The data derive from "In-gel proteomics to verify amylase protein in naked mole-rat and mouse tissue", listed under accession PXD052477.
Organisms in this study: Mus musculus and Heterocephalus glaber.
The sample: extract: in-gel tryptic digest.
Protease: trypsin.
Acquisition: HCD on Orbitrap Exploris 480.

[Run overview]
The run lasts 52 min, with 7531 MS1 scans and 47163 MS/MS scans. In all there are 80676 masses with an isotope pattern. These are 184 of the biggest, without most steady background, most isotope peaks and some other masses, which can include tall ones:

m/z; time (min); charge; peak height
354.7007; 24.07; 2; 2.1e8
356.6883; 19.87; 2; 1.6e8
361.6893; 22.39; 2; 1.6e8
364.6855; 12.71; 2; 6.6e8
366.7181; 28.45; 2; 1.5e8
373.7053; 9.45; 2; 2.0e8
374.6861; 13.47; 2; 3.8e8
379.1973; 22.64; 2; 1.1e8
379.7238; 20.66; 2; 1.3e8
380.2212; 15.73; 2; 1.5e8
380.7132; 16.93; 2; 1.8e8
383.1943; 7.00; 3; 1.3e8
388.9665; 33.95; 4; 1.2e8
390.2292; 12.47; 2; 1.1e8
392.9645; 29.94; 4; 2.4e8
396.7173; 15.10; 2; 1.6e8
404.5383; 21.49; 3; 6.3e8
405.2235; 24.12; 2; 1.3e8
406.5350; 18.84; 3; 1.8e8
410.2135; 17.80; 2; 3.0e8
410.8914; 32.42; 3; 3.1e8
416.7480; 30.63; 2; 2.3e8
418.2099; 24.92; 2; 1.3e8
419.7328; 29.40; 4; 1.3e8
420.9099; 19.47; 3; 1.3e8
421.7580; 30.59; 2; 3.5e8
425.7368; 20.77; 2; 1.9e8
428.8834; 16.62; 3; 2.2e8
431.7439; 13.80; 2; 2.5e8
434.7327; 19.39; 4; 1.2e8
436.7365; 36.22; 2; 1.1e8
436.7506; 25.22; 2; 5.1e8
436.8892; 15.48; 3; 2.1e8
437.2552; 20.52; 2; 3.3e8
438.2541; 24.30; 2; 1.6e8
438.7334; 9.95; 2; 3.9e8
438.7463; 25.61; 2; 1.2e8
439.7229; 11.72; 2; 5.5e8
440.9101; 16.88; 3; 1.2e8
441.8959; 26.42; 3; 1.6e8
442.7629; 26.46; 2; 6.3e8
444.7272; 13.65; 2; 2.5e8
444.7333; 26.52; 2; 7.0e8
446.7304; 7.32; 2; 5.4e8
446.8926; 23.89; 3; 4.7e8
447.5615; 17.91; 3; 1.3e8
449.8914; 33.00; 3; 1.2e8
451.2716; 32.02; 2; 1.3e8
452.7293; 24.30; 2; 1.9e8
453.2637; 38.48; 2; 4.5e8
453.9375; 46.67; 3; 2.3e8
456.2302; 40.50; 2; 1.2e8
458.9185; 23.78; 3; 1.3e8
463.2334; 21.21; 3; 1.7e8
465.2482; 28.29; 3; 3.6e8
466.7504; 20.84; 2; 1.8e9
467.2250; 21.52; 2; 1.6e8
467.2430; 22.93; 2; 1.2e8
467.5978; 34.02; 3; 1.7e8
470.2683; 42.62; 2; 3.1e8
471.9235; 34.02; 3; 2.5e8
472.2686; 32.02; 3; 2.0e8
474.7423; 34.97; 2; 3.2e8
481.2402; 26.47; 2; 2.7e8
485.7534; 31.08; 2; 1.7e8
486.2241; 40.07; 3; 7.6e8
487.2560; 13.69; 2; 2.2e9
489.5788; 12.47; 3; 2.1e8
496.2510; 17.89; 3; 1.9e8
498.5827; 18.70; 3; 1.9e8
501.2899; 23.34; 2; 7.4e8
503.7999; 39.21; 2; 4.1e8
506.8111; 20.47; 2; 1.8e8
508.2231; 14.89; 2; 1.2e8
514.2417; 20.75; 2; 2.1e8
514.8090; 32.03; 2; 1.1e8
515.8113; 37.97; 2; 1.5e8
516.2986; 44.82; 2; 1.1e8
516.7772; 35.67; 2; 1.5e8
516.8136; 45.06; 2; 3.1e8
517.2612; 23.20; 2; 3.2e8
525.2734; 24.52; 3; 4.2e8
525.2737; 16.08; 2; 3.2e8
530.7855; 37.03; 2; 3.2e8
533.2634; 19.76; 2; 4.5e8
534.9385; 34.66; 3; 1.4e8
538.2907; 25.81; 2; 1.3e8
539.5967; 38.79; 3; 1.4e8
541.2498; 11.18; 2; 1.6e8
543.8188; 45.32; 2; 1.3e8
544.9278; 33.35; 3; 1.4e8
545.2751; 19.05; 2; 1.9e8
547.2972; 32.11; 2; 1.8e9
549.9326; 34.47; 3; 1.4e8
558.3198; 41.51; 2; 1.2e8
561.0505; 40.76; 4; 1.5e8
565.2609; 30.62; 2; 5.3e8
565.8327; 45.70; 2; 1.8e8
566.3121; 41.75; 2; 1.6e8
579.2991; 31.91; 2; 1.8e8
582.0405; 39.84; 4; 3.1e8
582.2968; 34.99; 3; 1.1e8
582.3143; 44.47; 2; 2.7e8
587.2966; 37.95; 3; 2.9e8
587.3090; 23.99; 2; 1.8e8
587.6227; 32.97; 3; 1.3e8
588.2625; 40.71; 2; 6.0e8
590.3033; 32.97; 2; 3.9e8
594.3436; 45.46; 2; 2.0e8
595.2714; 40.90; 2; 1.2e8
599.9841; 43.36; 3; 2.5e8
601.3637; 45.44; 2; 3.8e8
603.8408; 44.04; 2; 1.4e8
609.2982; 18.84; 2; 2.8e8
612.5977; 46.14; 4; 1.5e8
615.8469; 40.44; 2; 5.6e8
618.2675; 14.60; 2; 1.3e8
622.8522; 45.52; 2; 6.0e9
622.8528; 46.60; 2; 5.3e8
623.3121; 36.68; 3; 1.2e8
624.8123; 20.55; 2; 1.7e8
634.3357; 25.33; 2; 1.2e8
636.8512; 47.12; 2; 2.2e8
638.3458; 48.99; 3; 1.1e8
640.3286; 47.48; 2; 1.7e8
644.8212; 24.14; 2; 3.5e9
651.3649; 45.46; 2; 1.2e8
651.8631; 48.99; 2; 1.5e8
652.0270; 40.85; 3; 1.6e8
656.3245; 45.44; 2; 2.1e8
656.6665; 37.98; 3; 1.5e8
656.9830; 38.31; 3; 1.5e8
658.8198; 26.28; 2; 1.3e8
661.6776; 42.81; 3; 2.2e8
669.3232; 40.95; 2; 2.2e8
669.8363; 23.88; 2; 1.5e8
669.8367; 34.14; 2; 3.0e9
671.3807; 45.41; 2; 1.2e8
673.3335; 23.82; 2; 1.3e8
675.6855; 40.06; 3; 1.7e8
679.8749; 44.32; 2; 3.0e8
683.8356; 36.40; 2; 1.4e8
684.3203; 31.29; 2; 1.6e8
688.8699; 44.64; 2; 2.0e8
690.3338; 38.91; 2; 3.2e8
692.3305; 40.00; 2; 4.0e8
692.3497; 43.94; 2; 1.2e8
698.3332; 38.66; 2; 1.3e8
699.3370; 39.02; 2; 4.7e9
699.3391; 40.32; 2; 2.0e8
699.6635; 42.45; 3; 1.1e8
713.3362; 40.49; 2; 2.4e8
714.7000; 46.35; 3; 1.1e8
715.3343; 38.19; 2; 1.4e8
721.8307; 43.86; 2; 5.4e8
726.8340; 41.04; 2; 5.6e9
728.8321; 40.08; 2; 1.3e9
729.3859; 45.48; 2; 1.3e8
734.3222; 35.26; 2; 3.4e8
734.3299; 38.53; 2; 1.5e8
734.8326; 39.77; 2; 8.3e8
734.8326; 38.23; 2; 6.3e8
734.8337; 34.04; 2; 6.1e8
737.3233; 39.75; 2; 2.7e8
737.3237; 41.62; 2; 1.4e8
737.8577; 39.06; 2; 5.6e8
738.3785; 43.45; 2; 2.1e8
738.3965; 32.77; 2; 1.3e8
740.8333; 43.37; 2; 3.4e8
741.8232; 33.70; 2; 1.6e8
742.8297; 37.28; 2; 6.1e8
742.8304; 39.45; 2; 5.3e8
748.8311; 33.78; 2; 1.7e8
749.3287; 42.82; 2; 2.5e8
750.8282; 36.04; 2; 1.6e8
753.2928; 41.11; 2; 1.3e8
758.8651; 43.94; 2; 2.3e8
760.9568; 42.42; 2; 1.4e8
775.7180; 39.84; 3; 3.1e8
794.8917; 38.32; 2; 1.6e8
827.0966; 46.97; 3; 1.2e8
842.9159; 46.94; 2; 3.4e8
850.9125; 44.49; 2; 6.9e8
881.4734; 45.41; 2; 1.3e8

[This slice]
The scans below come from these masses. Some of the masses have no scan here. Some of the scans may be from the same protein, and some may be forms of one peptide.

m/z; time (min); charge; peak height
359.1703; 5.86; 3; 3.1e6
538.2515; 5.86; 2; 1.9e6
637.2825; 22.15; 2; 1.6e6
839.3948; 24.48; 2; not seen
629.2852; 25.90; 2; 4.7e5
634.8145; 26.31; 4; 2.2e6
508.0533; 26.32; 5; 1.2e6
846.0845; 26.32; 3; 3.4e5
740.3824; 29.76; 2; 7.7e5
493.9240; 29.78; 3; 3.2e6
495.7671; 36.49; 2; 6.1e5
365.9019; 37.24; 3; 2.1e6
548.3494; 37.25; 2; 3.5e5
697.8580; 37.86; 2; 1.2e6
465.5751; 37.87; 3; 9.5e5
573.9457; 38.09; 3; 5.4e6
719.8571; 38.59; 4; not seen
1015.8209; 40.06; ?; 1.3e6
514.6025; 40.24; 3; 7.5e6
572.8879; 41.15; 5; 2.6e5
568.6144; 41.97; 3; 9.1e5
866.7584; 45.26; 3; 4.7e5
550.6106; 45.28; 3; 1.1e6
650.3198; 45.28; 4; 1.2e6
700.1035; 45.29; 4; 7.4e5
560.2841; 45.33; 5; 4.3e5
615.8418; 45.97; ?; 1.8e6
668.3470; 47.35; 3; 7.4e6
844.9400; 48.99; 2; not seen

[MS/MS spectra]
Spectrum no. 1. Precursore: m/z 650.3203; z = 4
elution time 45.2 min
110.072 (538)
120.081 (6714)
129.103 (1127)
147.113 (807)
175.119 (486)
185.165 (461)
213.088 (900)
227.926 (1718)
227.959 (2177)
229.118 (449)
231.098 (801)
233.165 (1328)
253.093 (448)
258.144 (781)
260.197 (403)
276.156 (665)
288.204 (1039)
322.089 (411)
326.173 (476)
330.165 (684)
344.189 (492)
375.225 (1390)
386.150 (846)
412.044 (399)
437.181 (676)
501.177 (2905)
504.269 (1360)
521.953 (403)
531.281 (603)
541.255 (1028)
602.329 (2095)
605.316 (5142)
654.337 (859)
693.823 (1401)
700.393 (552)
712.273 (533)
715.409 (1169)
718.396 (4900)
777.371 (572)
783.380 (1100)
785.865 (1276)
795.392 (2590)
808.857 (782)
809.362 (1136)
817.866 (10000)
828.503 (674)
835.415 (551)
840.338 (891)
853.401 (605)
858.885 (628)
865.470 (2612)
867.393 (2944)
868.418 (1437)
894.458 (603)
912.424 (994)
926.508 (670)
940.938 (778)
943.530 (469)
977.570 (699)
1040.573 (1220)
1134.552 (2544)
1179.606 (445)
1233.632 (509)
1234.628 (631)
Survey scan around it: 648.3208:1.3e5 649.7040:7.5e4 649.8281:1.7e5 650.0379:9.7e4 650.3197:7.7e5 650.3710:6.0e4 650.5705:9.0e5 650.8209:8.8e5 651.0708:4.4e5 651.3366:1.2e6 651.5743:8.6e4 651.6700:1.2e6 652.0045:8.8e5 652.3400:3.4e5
Sequence: M(ox)THDPNQPPRDLTDVFLTEVEK (confidence 99%)
Fragment ions:
- 110.072: imm(H)
- 120.081: imm(F)
- 129.103: y1-H2O
- 147.113: y1
- 213.088: internal DP
- 229.118: internal DL
- 231.098: internal TE
- 253.093: internal HD
- 258.144: y2-H2O
- 276.156: y2
- 330.165: internal DLT
- 375.225: y3
- 386.150: b3
- 437.181: b4-CH4SO
- 501.177: b4
- 504.269: y4
- 531.281: y9-H2O++
- 605.316: y5
- 700.393: y6-H2O
- 712.273: b6
- 718.396: y6
- 808.857: b14-H2O++
- 809.362: b14-NH3++
- 817.866: b14++
- 840.338: b7
- 858.885: b15-NH3++
- 865.470: y7
- 867.393: b15++
- 940.938: b16++

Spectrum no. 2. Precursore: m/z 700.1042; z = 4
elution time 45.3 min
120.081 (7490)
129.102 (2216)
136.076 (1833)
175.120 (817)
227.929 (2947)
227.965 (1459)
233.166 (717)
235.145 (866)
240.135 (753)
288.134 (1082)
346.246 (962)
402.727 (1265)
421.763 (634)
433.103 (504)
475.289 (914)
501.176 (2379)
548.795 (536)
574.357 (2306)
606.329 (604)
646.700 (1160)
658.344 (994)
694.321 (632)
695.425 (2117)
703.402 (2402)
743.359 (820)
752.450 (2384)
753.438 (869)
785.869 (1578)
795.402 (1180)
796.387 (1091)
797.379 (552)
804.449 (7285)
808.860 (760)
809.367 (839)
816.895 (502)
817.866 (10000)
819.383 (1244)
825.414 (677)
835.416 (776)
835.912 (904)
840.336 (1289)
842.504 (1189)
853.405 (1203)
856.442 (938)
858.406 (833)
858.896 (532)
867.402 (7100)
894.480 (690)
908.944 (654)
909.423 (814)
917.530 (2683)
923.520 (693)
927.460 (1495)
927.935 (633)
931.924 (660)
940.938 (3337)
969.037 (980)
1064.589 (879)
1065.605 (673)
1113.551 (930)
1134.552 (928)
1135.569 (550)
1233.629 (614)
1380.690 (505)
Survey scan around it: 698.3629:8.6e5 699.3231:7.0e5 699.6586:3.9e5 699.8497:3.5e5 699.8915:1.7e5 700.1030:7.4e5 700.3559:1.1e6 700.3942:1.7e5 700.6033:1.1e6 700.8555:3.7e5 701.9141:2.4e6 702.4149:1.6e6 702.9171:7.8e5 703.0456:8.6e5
Against scan 1, the neutral mass is about 199.14 Da heavier. Shared peaks include scan 1's b4, b7, b14++, b15++ and b16++. Shifted by that mass: that scan's y1 to 346.246 (y3 here), y2 to 475.289 (y4 here), y3 to 574.357 (y5 here), y4 to 703.402 (y6 here), y5 to 804.449 (y7 here).
Sequence: M(ox)THDPNQPPRDLTDVFLTEVEKAK (confidence 90%)
Fragment ions:
- 120.081: imm(F)
- 129.102: y1-H2O
- 346.246: y3
- 402.727: y7++
- 475.289: y4
- 501.176: b4
- 574.357: y5
- 703.402: y6
- 804.449: y7
- 808.860: b14-H2O++
- 809.367: b14-H2O++ 13C
- 817.866: b14++
- 840.336: b7
- 858.406: b15-H2O++
- 858.896: b15-NH3++
- 867.402: b15++
- 917.530: y8
- 931.924: b16-H2O++
- 940.938: b16++
- 1064.589: y9

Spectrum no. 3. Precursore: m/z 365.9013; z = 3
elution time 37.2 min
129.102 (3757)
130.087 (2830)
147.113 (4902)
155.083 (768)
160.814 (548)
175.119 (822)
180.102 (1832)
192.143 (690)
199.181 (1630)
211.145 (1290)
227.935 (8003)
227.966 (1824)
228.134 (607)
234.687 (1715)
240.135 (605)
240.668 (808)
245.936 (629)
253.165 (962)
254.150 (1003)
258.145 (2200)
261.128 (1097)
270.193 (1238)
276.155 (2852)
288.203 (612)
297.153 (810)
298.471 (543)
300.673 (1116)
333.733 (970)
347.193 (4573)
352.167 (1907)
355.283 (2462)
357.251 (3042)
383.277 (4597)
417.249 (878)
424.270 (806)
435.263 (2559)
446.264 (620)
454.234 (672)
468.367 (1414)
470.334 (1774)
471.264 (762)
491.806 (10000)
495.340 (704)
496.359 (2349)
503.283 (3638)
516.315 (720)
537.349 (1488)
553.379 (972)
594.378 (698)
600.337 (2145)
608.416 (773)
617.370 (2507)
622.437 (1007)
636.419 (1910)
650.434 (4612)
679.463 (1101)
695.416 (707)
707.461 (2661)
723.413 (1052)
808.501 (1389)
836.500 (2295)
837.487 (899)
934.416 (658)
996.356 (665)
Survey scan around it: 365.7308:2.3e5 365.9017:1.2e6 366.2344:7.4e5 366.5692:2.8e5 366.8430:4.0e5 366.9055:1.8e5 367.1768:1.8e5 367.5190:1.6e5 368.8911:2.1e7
Sequence: LLRIPGVAEK (confidence 99%)
Fragment ions:
- 129.102: y1-H2O
- 130.087: y1-NH3
- 147.113: y1
- 155.083: internal PG
- 192.143: b3++
- 199.181: a2
- 211.145: internal IP
- 228.134: internal GVA
- 254.150: internal PGV
- 258.145: y2-H2O
- 270.193: internal LR
- 276.155: y2
- 288.203: b5-H2O++
- 300.673: y6++
- 347.193: y3
- 355.283: a3
- 383.277: b3
- 424.270: internal RIPG
- 435.263: y8++
- 446.264: y4
- 468.367: a4
- 491.806: y9++
- 496.359: b4
- 503.283: y5
- 600.337: y6
- 622.437: a6
- 650.434: b6
- 695.416: y7-H2O

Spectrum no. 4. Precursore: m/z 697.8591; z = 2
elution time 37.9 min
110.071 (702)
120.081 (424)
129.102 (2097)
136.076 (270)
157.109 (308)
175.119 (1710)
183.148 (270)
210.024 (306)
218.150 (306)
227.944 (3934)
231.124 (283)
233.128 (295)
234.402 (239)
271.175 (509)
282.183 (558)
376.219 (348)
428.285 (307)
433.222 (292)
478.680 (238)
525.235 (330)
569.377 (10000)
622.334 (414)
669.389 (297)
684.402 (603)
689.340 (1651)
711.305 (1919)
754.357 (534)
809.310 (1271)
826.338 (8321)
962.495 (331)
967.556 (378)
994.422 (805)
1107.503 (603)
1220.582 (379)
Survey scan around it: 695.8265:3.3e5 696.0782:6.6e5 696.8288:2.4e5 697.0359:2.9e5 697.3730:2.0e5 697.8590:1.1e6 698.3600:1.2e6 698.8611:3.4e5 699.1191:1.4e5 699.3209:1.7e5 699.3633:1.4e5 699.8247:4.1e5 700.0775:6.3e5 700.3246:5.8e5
Sequence: RFEYDDPALIR (confidence 99%)
Fragment ions:
- 120.081: imm(F)
- 136.076: imm(Y)
- 157.109: y1-H2O
- 175.119: y1
- 271.175: y2-NH3
- 282.183: internal PAL
- 433.222: b3
- 569.377: y5
- 684.402: y6
- 689.340: p-NH3++
- 711.305: b5
- 809.310: b6-NH3
- 826.338: b6
- 962.495: y8
- 994.422: b8
- 1107.503: b9
- 1220.582: b10

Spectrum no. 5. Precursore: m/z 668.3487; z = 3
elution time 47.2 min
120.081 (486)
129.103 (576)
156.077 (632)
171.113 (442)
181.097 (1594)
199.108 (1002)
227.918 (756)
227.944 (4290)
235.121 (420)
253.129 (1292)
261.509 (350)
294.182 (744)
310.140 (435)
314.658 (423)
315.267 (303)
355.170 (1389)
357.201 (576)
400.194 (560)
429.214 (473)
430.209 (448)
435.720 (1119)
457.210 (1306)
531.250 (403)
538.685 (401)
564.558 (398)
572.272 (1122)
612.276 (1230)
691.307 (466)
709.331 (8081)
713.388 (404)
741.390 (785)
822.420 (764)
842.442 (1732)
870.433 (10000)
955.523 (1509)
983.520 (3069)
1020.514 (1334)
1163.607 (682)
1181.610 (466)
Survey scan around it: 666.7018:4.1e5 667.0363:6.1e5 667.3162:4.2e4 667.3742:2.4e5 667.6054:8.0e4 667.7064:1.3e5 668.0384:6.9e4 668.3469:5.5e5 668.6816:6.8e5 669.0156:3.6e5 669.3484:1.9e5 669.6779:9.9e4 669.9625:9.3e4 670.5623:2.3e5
Sequence: ASRDTPLEIPTLPPDFPH (confidence 99%)
Fragment ions:
- 120.081: imm(F)
- 156.077: y1
- 171.113: internal TP-CO
- 181.097: internal TP-H2O
- 199.108: internal TP
- 235.121: y2-H2O
- 253.129: y2
- 310.140: internal PPD
- 314.658: b6++
- 355.170: y6++
- 400.194: y3
- 430.209: b4
- 435.720: b8++
- 457.210: internal PPDF
- 531.250: b5
- 612.276: y5
- 691.307: y6-H2O
- 709.331: y6
- 741.390: b7
- 822.420: y7
- 842.442: a8
- 870.433: b8
- 955.523: a9
- 983.520: b9
- 1020.514: y9
- 1163.607: b11-H2O
- 1181.610: b11

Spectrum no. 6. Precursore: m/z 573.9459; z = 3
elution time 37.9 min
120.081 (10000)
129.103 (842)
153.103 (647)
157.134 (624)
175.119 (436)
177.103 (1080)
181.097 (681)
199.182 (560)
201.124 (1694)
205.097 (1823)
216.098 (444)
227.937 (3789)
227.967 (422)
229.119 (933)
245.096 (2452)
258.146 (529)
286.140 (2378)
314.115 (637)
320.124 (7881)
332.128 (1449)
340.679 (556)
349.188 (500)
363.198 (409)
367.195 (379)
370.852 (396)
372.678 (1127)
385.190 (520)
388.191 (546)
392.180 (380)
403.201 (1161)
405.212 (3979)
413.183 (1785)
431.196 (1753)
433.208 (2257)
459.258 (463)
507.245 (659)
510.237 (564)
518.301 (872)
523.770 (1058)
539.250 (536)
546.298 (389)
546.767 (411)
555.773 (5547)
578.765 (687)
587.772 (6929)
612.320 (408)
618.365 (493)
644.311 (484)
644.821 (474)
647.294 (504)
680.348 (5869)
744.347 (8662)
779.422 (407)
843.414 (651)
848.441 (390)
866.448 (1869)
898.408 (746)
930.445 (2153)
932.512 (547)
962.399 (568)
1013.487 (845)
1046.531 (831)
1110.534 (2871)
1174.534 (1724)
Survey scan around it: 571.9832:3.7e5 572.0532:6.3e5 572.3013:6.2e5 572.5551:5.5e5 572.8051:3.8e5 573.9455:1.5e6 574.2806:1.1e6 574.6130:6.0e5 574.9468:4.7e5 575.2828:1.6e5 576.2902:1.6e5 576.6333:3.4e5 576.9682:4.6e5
Sequence: FGDIIPM(ox)SVPHM(ox)TSR (confidence 99%)
Fragment ions:
- 120.081: imm(F)
- 175.119: y1
- 177.103: a2
- 201.124: internal DI-CO
- 205.097: b2
- 229.119: internal DI
- 245.096: internal PM(ox)
- 286.140: internal GDI
- 314.115: internal PM(ox)S-H2O
- 320.124: b3
- 332.128: internal PM(ox)S
- 340.679: y6-CH4SO++
- 363.198: y3
- 372.678: y6++
- 405.212: a4
- 431.196: internal PM(ox)SV
- 433.208: b4
- 507.245: y9-CH4SO++
- 510.237: y4
- 518.301: a5
- 539.250: y9++
- 546.298: b5
- 555.773: y10-CH4SO++
- 578.765: y10-H2O++
- 587.772: y10++
- 644.311: y11++
- 647.294: y5
- 680.348: y6-CH4SO
- 744.347: y6
- 843.414: y7
- 866.448: y8-CH4SO
- 930.445: y8
- 1013.487: y9-CH4SO
- 1110.534: y10-CH4SO
- 1174.534: y10

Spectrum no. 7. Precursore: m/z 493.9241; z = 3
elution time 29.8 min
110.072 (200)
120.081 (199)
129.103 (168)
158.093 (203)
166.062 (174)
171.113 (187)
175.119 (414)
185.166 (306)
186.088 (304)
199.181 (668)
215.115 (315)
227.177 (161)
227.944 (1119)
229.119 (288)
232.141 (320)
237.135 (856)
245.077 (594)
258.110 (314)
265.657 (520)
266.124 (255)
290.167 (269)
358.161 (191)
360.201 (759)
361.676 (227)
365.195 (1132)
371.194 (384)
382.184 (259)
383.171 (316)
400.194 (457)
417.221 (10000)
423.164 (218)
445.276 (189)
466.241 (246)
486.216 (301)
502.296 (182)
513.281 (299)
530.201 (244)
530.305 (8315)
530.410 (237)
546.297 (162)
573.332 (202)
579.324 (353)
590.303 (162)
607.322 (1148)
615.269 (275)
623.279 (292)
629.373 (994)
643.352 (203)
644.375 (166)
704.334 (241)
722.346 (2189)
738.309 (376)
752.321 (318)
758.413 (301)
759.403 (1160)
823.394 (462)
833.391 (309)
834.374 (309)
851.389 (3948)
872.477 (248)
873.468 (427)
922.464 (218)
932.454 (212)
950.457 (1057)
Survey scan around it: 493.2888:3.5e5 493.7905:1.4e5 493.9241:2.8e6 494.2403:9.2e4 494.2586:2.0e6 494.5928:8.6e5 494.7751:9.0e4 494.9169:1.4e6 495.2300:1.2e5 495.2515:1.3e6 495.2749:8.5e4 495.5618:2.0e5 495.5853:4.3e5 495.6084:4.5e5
Sequence: VHQEIDEVIGQGR (confidence 99%)
Fragment ions:
- 110.072: imm(H)
- 158.093: y1-NH3
- 171.113: internal IG
- 175.119: y1
- 186.088: internal GQ
- 215.115: y2-NH3
- 229.119: internal ID
- 232.141: y2
- 237.135: b2
- 245.077: internal DE
- 258.110: internal QE
- 265.657: y5++
- 266.124: internal HQ
- 358.161: internal EID
- 360.201: y3
- 361.676: b6++
- 365.195: b3
- 371.194: y7-NH3++
- 400.194: y4-NH3
- 417.221: y4
- 486.216: internal QEID
- 513.281: y5-NH3
- 530.305: y5
- 579.324: a5
- 607.322: b5
- 629.373: y6
- 704.334: b6-H2O
- 722.346: b6
- 758.413: y7
- 823.394: a7
- 834.374: b7-NH3
- 851.389: b7
- 922.464: a8
- 932.454: b8-H2O
- 950.457: b8
Apparently also in the isolation window: ILDAAGANLK [z=2] - b2 227.177, y4 445.276, y5 502.296, y6 573.332, y7 644.375, y8 759.403

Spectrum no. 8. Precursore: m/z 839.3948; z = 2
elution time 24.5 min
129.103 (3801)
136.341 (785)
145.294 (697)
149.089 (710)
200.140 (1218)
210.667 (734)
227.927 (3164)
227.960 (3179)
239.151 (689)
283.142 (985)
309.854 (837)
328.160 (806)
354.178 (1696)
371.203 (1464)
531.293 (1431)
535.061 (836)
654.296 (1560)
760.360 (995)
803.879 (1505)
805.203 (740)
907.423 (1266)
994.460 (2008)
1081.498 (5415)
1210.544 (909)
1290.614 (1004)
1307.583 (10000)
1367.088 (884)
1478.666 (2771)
Sequence: AKGNPESSFNDENLR (confidence 99%)
Fragment ions:
- 200.140: b2
- 239.151: b3-H2O
- 354.178: b4-NH3
- 371.203: b4
- 531.293: y4
- 654.296: y11++
- 760.360: y6
- 803.879: y14++
- 907.423: y7
- 994.460: y8
- 1081.498: y9
- 1210.544: y10
- 1307.583: y11
- 1478.666: y13

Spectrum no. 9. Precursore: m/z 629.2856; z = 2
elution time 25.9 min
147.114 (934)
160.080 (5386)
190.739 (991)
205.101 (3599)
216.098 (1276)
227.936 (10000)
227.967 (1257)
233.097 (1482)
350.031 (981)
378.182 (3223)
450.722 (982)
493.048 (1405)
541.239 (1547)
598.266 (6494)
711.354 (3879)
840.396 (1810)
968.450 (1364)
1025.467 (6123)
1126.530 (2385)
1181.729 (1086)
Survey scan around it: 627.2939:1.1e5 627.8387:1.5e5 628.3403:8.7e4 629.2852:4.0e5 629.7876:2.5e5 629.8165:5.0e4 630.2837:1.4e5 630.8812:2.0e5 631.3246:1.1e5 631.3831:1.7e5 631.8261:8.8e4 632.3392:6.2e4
Sequence: MTGGAELGYGC(pam)K (confidence 75%) / anything else (confidence 25%)
Fragment ions:
- 147.114: y1
- 205.101: a2
- 216.098: internal TGG
- 233.097: b2
- 378.182: y3
- 541.239: y4
- 598.266: y5
- 711.354: y6
- 840.396: y7
- 968.450: y9
- 1025.467: y10
- 1126.530: y11

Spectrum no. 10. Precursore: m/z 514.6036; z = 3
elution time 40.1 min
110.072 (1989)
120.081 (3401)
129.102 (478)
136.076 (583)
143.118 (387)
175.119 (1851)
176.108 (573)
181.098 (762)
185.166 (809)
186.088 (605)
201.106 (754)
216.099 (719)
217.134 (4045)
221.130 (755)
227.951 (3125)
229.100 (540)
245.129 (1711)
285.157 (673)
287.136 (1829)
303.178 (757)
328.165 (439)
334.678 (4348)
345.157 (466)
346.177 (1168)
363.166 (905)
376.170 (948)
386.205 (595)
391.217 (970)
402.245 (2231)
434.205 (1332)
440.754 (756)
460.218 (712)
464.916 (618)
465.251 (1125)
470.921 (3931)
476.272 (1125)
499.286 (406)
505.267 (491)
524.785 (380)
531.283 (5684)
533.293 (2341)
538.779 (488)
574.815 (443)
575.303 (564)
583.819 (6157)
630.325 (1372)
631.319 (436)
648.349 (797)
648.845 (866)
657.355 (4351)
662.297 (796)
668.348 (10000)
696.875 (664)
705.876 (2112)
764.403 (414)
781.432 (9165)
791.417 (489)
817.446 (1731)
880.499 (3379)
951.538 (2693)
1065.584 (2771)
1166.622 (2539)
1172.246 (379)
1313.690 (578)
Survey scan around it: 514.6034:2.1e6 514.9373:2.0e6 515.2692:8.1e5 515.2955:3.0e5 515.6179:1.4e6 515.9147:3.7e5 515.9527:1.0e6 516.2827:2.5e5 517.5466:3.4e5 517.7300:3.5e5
Sequence: MPFTNAVIHEVQR (confidence 99%)
Fragment ions:
- 110.072: imm(H)
- 120.081: imm(F)
- 175.119: y1
- 186.088: internal NA
- 201.106: a2
- 216.099: internal TN
- 217.134: internal PF-CO
- 229.100: b2
- 245.129: internal PF
- 285.157: internal NAV
- 287.136: internal TNA
- 303.178: y2
- 328.165: internal PFT-H2O
- 334.678: y5++
- 345.157: internal FTN-H2O
- 346.177: internal PFT
- 363.166: internal FTN
- 376.170: b3
- 386.205: internal TNAV
- 391.217: y6++
- 402.245: y3
- 434.205: internal FTNA
- 440.754: y7++
- 460.218: internal PFTN
- 470.921: y12+++
- 476.272: y8++
- 524.785: y9-NH3++
- 531.283: y4
- 533.293: y9++
- 574.815: y10-H2O++
- 575.303: y10-NH3++
- 583.819: y10++
- 630.325: internal PFTNAV
- 648.349: y11-H2O++
- 648.845: y11-NH3++
- 657.355: y11++
- 662.297: b6
- 668.348: y5
- 696.875: y12-H2O++
- 705.876: y12++
- 764.403: y6-NH3
- 781.432: y6
- 880.499: y7
- 951.538: y8
- 1065.584: y9
- 1166.622: y10
- 1313.690: y11

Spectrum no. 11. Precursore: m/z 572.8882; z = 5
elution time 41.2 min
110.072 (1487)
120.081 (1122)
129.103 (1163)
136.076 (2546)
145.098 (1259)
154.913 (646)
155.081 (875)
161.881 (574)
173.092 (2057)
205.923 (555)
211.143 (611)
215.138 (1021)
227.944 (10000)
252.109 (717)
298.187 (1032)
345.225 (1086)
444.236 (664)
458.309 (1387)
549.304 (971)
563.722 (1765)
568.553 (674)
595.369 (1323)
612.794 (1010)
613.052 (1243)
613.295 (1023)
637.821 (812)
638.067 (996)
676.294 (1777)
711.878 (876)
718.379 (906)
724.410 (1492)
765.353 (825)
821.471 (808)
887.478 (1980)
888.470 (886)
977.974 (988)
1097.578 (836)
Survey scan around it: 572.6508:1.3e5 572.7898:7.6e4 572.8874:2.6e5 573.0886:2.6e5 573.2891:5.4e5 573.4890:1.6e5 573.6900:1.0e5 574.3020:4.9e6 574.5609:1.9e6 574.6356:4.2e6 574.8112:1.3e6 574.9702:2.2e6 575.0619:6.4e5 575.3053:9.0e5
Sequence: EALVNHSEDTADRPPMPIYEHLGLR (confidence 90%)
Fragment ions:
- 110.072: imm(H)
- 136.076: imm(Y)
- 173.092: a2
- 298.187: y5++
- 345.225: y3
- 444.236: y7++
- 458.309: y4
- 549.304: y9++
- 595.369: y5
- 711.878: y12++
- 724.410: y6
- 887.478: y7

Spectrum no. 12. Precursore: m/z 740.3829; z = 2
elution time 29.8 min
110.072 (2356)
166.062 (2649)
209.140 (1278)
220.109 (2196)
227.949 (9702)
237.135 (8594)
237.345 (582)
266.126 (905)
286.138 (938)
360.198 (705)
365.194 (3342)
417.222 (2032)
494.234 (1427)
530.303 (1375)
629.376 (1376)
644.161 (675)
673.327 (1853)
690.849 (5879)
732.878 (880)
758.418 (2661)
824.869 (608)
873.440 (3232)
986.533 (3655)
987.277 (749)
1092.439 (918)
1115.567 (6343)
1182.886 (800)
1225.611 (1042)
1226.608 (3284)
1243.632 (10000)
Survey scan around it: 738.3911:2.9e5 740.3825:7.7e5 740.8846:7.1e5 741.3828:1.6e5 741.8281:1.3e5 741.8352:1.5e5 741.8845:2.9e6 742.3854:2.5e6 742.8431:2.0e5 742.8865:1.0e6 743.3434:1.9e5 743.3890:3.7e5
The same neutral mass as scan 7, in a different charge state and at about the same time. Recurring here: that scan's b2, b3, y3, y4, y5, y6 and y7.
Sequence: VHQEIDEVIGQGR (confidence 99%)
Fragment ions:
- 110.072: imm(H)
- 209.140: a2
- 237.135: b2
- 266.126: internal HQ
- 360.198: y3
- 365.194: b3
- 417.222: y4
- 494.234: b4
- 530.303: y5
- 629.376: y6
- 690.849: y12++
- 758.418: y7
- 873.440: y8
- 986.533: y9
- 1115.567: y10
- 1225.611: y11-H2O
- 1226.608: y11-NH3
- 1243.632: y11

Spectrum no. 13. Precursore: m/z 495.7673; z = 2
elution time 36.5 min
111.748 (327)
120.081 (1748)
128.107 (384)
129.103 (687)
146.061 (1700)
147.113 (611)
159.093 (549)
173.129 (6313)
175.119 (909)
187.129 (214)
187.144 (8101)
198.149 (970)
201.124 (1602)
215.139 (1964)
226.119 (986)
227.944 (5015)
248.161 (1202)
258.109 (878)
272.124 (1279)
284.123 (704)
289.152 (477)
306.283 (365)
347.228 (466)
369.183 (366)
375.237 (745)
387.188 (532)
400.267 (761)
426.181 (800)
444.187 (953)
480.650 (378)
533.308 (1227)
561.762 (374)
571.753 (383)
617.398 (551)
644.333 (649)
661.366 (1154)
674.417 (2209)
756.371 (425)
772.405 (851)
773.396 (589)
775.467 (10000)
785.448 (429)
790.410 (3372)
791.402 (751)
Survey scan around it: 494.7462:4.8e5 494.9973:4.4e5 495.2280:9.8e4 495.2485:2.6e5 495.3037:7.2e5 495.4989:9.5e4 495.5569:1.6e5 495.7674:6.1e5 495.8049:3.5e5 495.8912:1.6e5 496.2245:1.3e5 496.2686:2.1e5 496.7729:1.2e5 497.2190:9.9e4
Sequence: SLEQWVTK (confidence 95%)
Fragment ions:
- 129.103: y1-H2O
- 147.113: y1
- 159.093: imm(W)
- 173.129: a2
- 201.124: b2
- 248.161: y2
- 347.228: y3
- 426.181: internal EQW-H2O
- 444.187: internal EQW
- 533.308: y4
- 661.366: y5
- 772.405: y6-H2O
- 790.410: y6

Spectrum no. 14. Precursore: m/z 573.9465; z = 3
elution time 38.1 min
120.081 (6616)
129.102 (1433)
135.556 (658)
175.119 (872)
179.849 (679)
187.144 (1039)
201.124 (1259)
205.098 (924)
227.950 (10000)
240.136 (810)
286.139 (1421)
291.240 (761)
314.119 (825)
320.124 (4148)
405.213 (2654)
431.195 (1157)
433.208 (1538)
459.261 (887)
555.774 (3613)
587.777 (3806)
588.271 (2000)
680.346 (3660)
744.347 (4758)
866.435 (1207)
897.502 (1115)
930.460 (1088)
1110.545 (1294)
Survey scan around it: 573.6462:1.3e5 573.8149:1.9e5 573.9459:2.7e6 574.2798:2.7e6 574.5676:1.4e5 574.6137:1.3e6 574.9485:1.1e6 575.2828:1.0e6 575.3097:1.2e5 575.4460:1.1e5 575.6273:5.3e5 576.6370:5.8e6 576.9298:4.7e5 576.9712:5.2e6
The same precursor as scan 6 and at about the same time. Shared peaks include scan 6's b2, b3, b4, y1, y6, y8 and y10++.
Sequence: FGDIIPM(ox)SVPHM(ox)TSR (confidence 99%)
Fragment ions:
- 120.081: imm(F)
- 175.119: y1
- 205.098: b2
- 286.139: internal GDI
- 320.124: b3
- 405.213: a4
- 431.195: internal PM(ox)SV
- 433.208: b4
- 555.774: y10-CH4SO++
- 587.777: y10++
- 680.346: y6-CH4SO
- 744.347: y6
- 930.460: y8
- 1110.545: y10-CH4SO

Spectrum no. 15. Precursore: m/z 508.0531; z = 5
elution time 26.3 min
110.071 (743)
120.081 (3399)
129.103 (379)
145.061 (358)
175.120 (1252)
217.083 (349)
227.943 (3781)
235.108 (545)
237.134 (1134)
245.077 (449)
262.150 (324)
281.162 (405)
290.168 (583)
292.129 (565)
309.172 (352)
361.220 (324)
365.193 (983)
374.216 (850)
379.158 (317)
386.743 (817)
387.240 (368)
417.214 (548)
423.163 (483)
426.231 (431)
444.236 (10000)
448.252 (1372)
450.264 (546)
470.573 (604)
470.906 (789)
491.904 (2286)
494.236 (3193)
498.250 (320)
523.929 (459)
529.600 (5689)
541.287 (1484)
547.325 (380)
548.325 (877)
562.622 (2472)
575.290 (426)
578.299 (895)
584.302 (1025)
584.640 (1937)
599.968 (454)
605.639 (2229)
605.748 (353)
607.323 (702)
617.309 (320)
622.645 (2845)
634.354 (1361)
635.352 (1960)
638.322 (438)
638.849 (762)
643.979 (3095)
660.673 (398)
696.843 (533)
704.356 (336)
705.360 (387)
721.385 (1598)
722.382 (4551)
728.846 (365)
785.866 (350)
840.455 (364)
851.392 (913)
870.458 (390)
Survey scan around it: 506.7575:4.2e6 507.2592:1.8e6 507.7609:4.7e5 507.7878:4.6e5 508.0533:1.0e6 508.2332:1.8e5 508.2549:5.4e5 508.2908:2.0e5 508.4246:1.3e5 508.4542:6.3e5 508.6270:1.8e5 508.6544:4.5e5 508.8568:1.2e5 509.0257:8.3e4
Relative to scan 12, this peptide measures about 1056.48 Da heavier. Shared peaks include scan 12's b2, b3 and b4.
Sequence: VHQEIDEVIGQGRRPEM(ox)GDQAR (confidence 90%)
Fragment ions:
- 110.071: imm(H)
- 175.120: y1
- 237.134: b2
- 365.193: b3
- 374.216: y3
- 491.904: y13+++
- 494.236: b4
- 529.600: y14+++
- 562.622: y15+++
- 605.639: y16+++
- 607.323: b5
- 643.979: y17+++
- 728.846: y13-NH3++
- 851.392: b7

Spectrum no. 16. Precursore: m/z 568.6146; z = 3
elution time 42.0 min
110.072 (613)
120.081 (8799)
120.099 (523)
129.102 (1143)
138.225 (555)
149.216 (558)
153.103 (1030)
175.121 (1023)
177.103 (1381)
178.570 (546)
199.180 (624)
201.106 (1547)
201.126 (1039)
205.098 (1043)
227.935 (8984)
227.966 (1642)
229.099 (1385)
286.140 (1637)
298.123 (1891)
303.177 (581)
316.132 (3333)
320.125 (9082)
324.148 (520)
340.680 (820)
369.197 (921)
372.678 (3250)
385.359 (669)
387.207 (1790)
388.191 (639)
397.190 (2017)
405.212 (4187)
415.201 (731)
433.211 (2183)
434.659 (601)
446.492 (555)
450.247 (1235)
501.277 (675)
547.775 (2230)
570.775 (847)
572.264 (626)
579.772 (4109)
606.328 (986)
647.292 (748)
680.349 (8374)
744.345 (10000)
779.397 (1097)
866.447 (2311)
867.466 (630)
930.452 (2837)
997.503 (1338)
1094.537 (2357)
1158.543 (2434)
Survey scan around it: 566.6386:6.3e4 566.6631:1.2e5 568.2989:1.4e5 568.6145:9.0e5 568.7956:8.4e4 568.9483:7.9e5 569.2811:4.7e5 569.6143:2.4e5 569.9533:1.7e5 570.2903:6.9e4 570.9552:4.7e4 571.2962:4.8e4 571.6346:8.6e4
Against scan 6, this peptide measures about 15.99 Da lighter. The peaks in common include scan 6's b2, b3, b4, y1, y5, y6, y6++ and y8. Shifted by that mass, divided by the ion's charge: scan 6's y10 to 1158.543, y10++ to 579.772.
Sequence: FGDIIPMSVPHM(ox)TSR (confidence 99%)
Fragment ions:
- 110.072: imm(H)
- 120.081: imm(F)
- 175.121: y1
- 177.103: a2
- 201.106: internal PM-CO
- 205.098: b2
- 229.099: internal PM
- 286.140: internal GDI
- 298.123: internal PMS-H2O
- 316.132: internal PMS
- 320.125: b3
- 324.148: y5++
- 340.680: y6-CH4SO++
- 372.678: y6++
- 405.212: a4
- 415.201: b4-H2O
- 433.211: b4
- 547.775: y10-CH4SO++
- 570.775: y10-H2O++
- 579.772: y10++
- 647.292: y5
- 680.349: y6-CH4SO
- 744.345: y6
- 866.447: y8-CH4SO
- 930.452: y8
- 1094.537: y10-CH4SO
- 1158.543: y10

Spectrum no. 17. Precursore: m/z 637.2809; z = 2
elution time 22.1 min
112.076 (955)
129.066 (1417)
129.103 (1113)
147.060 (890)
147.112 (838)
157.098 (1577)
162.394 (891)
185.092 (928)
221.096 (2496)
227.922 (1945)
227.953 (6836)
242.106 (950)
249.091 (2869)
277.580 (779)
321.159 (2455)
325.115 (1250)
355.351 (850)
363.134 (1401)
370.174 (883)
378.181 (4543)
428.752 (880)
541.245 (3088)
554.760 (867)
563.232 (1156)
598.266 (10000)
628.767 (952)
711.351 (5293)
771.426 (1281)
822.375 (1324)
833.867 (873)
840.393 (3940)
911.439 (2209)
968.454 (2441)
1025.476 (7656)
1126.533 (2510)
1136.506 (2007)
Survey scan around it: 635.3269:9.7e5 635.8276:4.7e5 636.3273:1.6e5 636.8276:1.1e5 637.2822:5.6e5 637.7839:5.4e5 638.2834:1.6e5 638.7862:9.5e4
Sequence: M(ox)TGGAELGYGC(pam)K (confidence 90%)
Fragment ions:
- 129.066: internal GA
- 129.103: y1-H2O
- 147.112: y1
- 185.092: b2-CH4SO
- 221.096: a2
- 249.091: b2
- 321.159: y2
- 363.134: b4
- 370.174: b5-CH4SO
- 378.181: y3
- 541.245: y4
- 554.760: y11-H2O++
- 598.266: y5
- 628.767: p-NH3++
- 711.351: y6
- 822.375: y7-H2O
- 840.393: y7
- 911.439: y8
- 968.454: y9
- 1025.476: y10

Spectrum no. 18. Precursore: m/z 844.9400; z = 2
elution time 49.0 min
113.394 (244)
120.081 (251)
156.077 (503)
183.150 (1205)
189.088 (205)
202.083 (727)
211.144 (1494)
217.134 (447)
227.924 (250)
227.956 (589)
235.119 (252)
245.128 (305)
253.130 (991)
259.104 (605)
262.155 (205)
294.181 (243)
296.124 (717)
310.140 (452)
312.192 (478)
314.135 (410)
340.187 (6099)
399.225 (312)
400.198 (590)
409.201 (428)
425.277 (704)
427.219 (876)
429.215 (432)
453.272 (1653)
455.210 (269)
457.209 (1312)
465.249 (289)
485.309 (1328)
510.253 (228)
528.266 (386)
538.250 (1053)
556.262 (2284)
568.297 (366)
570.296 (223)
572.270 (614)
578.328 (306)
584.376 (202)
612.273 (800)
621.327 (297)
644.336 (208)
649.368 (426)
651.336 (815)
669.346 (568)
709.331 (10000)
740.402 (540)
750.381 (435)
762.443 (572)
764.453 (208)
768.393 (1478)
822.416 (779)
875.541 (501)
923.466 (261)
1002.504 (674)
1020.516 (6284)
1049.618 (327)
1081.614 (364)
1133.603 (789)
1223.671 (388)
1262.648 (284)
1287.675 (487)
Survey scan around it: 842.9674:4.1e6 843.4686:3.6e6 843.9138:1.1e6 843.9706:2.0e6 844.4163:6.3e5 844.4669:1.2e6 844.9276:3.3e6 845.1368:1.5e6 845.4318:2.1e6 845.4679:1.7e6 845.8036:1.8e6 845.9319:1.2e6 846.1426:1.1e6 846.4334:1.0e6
Against scan 5, this peptide measures about 314.16 Da lighter. Shared peaks include that scan's y1, y2, y3, y5, y6, y7 and y9. Shifted by that mass: scan 5's b8 to 556.262 (b5 here), b9 to 669.346 (b6 here).
Sequence: DTPLEIPTLPPDFPH (confidence 90%)
Fragment ions:
- 120.081: imm(F)
- 156.077: y1
- 183.150: internal PL-CO
- 189.088: a2
- 211.144: internal PL
- 217.134: internal FP-CO
- 235.119: y2-H2O
- 245.128: internal FP
- 253.130: y2
- 294.181: internal TPL-H2O
- 296.124: b3-H2O
- 310.140: internal PPD
- 312.192: internal TPL
- 314.135: b3
- 340.187: internal PLE
- 399.225: a4
- 400.198: y3
- 425.277: internal IPTL
- 427.219: b4
- 453.272: internal PLEI
- 457.209: internal PPDF
- 528.266: a5
- 538.250: b5-H2O
- 556.262: b5
- 612.273: y5
- 621.327: internal PTLPPD
- 651.336: b6-H2O
- 669.346: b6
- 709.331: y6
- 822.416: y7
- 923.466: y8
- 1002.504: y9-H2O
- 1020.516: y9
- 1133.603: y10
- 1262.648: y11

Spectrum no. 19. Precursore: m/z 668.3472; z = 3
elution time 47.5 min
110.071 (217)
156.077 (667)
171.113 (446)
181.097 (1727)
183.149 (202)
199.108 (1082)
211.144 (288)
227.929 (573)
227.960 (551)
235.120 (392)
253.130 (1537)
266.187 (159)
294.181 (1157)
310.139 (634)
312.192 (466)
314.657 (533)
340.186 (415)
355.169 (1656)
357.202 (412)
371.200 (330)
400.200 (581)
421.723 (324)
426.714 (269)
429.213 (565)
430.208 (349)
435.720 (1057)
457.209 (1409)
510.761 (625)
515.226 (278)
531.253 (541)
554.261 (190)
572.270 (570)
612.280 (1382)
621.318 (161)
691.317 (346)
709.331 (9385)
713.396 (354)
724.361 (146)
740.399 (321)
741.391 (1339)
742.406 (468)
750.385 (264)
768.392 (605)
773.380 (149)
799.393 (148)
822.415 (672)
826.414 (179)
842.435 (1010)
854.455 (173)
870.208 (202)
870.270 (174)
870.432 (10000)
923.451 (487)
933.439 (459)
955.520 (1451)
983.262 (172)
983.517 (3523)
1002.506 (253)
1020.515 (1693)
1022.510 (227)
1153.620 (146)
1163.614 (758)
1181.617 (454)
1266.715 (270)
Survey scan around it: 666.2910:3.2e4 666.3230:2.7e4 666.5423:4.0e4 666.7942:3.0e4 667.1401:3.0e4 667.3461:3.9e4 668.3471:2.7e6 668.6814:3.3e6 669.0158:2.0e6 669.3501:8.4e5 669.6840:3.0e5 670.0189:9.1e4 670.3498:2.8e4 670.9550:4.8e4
Same precursor as scan 5 and at about the same time. The peaks in common include that scan's y1, y2, y3, y5, y6, y6++, y7 and y9.
Sequence: ASRDTPLEIPTLPPDFPH (confidence 99%)
Fragment ions:
- 110.071: imm(H)
- 156.077: y1
- 171.113: internal TP-CO
- 181.097: internal TP-H2O
- 183.149: internal PL-CO
- 199.108: internal TP
- 211.144: internal PL
- 235.120: y2-H2O
- 253.130: y2
- 294.181: internal TPL-H2O
- 310.139: internal PPD
- 312.192: internal TPL
- 314.657: b6++
- 340.186: internal PLE
- 355.169: y6++
- 371.200: b7++
- 400.200: y3
- 426.714: b8-H2O++
- 430.208: b4
- 435.720: b8++
- 457.209: internal PPDF
- 510.761: y9++
- 515.226: y4
- 531.253: b5
- 554.261: internal PPDFP
- 612.280: y5
- 691.317: y6-H2O
- 709.331: y6
- 713.396: a7
- 724.361: b7-NH3
- 741.391: b7
- 822.415: y7
- 842.435: a8
- 870.432: b8
- 955.520: a9
- 983.517: b9
- 1002.506: y9-H2O
- 1020.515: y9
- 1153.620: a11
- 1163.614: b11-H2O
- 1181.617: b11

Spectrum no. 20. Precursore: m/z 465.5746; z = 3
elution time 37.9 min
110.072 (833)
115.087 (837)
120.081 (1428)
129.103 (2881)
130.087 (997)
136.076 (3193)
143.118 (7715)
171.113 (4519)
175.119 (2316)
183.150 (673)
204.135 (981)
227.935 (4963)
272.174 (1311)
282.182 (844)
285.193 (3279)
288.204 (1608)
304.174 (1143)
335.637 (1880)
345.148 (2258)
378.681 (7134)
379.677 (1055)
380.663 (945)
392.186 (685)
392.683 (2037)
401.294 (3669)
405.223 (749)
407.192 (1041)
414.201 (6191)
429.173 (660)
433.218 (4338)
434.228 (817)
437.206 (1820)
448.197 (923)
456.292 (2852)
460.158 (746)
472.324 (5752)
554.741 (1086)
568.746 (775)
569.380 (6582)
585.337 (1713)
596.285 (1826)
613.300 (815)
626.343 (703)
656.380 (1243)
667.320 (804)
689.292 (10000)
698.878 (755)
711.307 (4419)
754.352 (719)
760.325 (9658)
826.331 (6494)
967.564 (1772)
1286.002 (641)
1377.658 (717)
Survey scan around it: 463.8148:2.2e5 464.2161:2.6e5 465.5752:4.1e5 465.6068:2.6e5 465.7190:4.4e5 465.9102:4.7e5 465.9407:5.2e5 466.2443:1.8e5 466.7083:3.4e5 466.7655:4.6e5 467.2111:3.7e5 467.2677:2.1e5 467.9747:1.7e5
The same neutral mass as scan 4, in a different charge state and at about the same time. The peaks in common include scan 4's b3, b5, b6, y1 and y5.
Sequence: RFEYDDPALIR (confidence 99%)
Fragment ions:
- 120.081: imm(F)
- 136.076: imm(Y)
- 175.119: y1
- 282.182: internal PAL
- 285.193: y5++
- 288.204: y2
- 304.174: b2
- 401.294: y3
- 405.223: a3
- 433.218: b3
- 472.324: y4
- 569.380: y5
- 596.285: b4
- 711.307: b5
- 826.331: b6

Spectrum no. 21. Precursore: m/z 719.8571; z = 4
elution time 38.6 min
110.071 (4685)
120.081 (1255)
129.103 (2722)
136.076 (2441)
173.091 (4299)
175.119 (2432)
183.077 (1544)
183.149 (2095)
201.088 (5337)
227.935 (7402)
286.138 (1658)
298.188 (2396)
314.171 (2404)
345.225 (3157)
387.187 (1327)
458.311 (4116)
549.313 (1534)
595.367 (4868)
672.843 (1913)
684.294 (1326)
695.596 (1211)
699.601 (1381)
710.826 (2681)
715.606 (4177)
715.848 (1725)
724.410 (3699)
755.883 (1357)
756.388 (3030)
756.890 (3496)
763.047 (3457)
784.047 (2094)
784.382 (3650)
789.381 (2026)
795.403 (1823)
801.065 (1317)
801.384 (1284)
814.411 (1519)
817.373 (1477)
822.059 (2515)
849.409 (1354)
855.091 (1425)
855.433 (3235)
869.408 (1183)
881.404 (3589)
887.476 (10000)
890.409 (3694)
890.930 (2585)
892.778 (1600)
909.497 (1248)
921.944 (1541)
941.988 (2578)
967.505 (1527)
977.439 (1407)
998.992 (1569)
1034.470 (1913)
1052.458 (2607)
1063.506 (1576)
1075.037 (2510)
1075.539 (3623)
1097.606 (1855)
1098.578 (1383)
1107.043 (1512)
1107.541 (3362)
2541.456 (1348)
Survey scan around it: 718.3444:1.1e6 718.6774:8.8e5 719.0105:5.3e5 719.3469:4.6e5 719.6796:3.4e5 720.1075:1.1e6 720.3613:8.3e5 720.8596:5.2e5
Compared with scan 11, this peptide measures about 15.99 Da heavier. Shared peaks include that scan's y3, y4, y5, y5++, y6, y7 and y9++.
Sequence: EALVNHSEDTADRPPM(ox)PIYEHLGLR (confidence 99%)
Fragment ions:
- 110.071: imm(H)
- 136.076: imm(Y)
- 173.091: a2
- 175.119: y1
- 183.077: b2-H2O
- 201.088: b2
- 298.188: y5++
- 314.171: b3
- 345.225: y3
- 458.311: y4
- 549.313: y9++
- 595.367: y5
- 710.826: b13-H2O++
- 715.606: p-NH3++++
- 724.410: y6
- 784.047: y20+++
- 784.382: y20+++ 13C
- 822.059: y21+++
- 855.091: y22+++
- 855.433: y14++
- 881.404: b16-H2O++
- 887.476: y7
- 890.409: b16++
- 892.778: y23+++
- 977.439: b9-H2O
- 998.992: y17++
- 1063.506: y18++
- 1075.037: y19-CH4SO++
- 1075.539: y19-CH4SO++ 13C
- 1097.606: y9
- 1107.043: y19++
- 1107.541: y19++ 13C

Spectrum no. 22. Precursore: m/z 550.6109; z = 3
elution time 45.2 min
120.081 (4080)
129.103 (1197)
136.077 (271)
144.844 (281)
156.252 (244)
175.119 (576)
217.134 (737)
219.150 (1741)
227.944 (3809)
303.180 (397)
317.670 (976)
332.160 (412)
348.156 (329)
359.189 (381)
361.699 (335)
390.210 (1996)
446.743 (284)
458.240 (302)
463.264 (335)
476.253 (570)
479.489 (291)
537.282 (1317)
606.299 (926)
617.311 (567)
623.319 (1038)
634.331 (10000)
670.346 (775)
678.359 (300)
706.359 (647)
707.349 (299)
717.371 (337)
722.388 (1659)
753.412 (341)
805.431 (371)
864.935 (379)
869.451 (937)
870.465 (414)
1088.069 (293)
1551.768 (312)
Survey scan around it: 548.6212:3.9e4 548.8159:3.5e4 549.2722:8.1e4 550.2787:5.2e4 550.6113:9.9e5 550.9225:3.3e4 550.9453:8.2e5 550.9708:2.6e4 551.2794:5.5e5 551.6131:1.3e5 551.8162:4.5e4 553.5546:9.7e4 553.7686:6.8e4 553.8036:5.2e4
Sequence: FVKFEAFM(ox)PFSAGR (confidence 99%)
Fragment ions:
- 120.081: imm(F)
- 175.119: y1
- 219.150: a2
- 303.180: y3
- 317.670: y6++
- 332.160: internal PFS
- 348.156: internal FEA
- 361.699: b6++
- 390.210: y4
- 476.253: internal KFEA
- 537.282: y5
- 617.311: y6-NH3
- 634.331: y6
- 717.371: y7-CH4SO
- 722.388: b6
- 869.451: b7

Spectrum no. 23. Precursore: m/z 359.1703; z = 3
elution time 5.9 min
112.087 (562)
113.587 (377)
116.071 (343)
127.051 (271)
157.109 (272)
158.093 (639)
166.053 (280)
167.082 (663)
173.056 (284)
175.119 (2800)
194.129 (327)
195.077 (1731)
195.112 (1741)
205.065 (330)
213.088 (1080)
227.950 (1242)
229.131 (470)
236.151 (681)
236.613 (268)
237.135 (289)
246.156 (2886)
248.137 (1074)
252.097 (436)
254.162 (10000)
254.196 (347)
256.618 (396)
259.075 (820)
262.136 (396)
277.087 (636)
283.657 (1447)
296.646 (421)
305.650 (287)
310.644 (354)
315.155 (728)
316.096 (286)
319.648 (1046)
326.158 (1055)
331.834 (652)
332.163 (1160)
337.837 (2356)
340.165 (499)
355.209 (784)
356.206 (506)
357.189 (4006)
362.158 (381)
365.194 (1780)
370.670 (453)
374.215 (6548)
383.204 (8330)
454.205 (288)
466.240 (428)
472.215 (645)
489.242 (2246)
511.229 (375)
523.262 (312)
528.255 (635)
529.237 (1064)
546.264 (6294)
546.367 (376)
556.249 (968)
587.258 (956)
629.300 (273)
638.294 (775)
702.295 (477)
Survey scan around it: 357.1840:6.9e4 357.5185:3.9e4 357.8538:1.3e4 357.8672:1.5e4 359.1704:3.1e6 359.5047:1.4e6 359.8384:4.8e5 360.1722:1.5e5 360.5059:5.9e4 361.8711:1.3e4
Sequence: RPEM(ox)GDQAR (confidence 99%)
Fragment ions:
- 112.087: imm(R-NH3)
- 157.109: y1-H2O
- 158.093: y1-NH3
- 173.056: internal GD
- 175.119: y1
- 205.065: internal M(ox)G
- 229.131: y2-NH3
- 236.151: b2-H2O
- 236.613: y4-NH3++
- 237.135: b2-NH3
- 246.156: y2
- 254.162: b2
- 256.618: b4-H2O++
- 259.075: internal EM(ox)-H2O
- 277.087: internal EM(ox)
- 337.837: p-CH4SO+++
- 355.209: a3
- 356.206: y3-H2O
- 357.189: y3-NH3
- 365.194: b3-H2O
- 374.215: y3
- 383.204: b3
- 466.240: b4-CH4SO
- 472.215: y4-NH3
- 489.242: y4
- 523.262: b5-CH4SO
- 528.255: y5-H2O
- 529.237: y5-NH3
- 546.264: y5
- 587.258: b5
- 629.300: y6-CH4SO
- 638.294: b6-CH4SO
- 702.295: b6

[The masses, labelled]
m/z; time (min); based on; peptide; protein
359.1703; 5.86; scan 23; RPEM(ox)GDQAR; CYP2D6
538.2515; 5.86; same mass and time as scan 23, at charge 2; RPEM(ox)GDQAR; CYP2D6
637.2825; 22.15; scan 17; M(ox)TGGAELGYGC(pam)K; HSD17B14
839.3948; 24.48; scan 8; AKGNPESSFNDENLR; CYP2D6
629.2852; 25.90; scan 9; MTGGAELGYGC(pam)K (uncertain); HSD17B14, if the peptide is right
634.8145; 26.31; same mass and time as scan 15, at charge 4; VHQEIDEVIGQGRRPEM(ox)GDQAR; CYP2D6
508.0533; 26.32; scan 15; VHQEIDEVIGQGRRPEM(ox)GDQAR; CYP2D6
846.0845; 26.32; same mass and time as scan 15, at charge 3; VHQEIDEVIGQGRRPEM(ox)GDQAR; CYP2D6
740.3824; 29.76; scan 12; VHQEIDEVIGQGR; CYP2D6
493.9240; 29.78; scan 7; VHQEIDEVIGQGR; CYP2D6
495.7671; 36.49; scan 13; SLEQWVTK; CYP2D6
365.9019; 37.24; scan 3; LLRIPGVAEK; CYP2D6
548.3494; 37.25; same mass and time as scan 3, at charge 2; LLRIPGVAEK; CYP2D6
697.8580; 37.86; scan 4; RFEYDDPALIR; CYP2D6
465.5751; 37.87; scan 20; RFEYDDPALIR; CYP2D6
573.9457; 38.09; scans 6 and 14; FGDIIPM(ox)SVPHM(ox)TSR; CYP2D6
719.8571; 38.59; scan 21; EALVNHSEDTADRPPM(ox)PIYEHLGLR; CYP2D6
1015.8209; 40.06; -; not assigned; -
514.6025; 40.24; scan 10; MPFTNAVIHEVQR; CYP2D6
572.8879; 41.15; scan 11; EALVNHSEDTADRPPMPIYEHLGLR; CYP2D6
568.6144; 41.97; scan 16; FGDIIPMSVPHM(ox)TSR; CYP2D6
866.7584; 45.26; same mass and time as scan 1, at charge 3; M(ox)THDPNQPPRDLTDVFLTEVEK; CYP2D6
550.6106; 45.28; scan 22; FVKFEAFM(ox)PFSAGR; CYP2D6
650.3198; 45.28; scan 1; M(ox)THDPNQPPRDLTDVFLTEVEK; CYP2D6
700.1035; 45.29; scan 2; M(ox)THDPNQPPRDLTDVFLTEVEKAK; CYP2D6
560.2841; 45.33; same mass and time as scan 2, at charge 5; M(ox)THDPNQPPRDLTDVFLTEVEKAK; CYP2D6
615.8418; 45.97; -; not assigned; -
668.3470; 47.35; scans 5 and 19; ASRDTPLEIPTLPPDFPH; HSD17B14
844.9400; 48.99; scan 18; DTPLEIPTLPPDFPH; HSD17B14

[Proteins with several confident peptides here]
- Scans 1, 2, 3, 4, 6, 7, 8, 10, 11, 12, 13, 14, 15, 16, 20, 21, 22 and 23: 13 peptides of Cytochrome P450 (CYP2D6, A0A0P6J9C2, Heterocephalus glaber). These scans cover residues 92-116, 151-158, 197-207, 233-242, 263-299, 334-383 and 430-443 of its 500 residues.
- Scans 5, 17, 18 and 19: 3 peptides of Dehydrogenase/reductase SDR family member 4 (HSD17B14, G5BAH2, Heterocephalus glaber). These scans cover residues 245-274 of its 274 residues. Scan 9 may belong here too.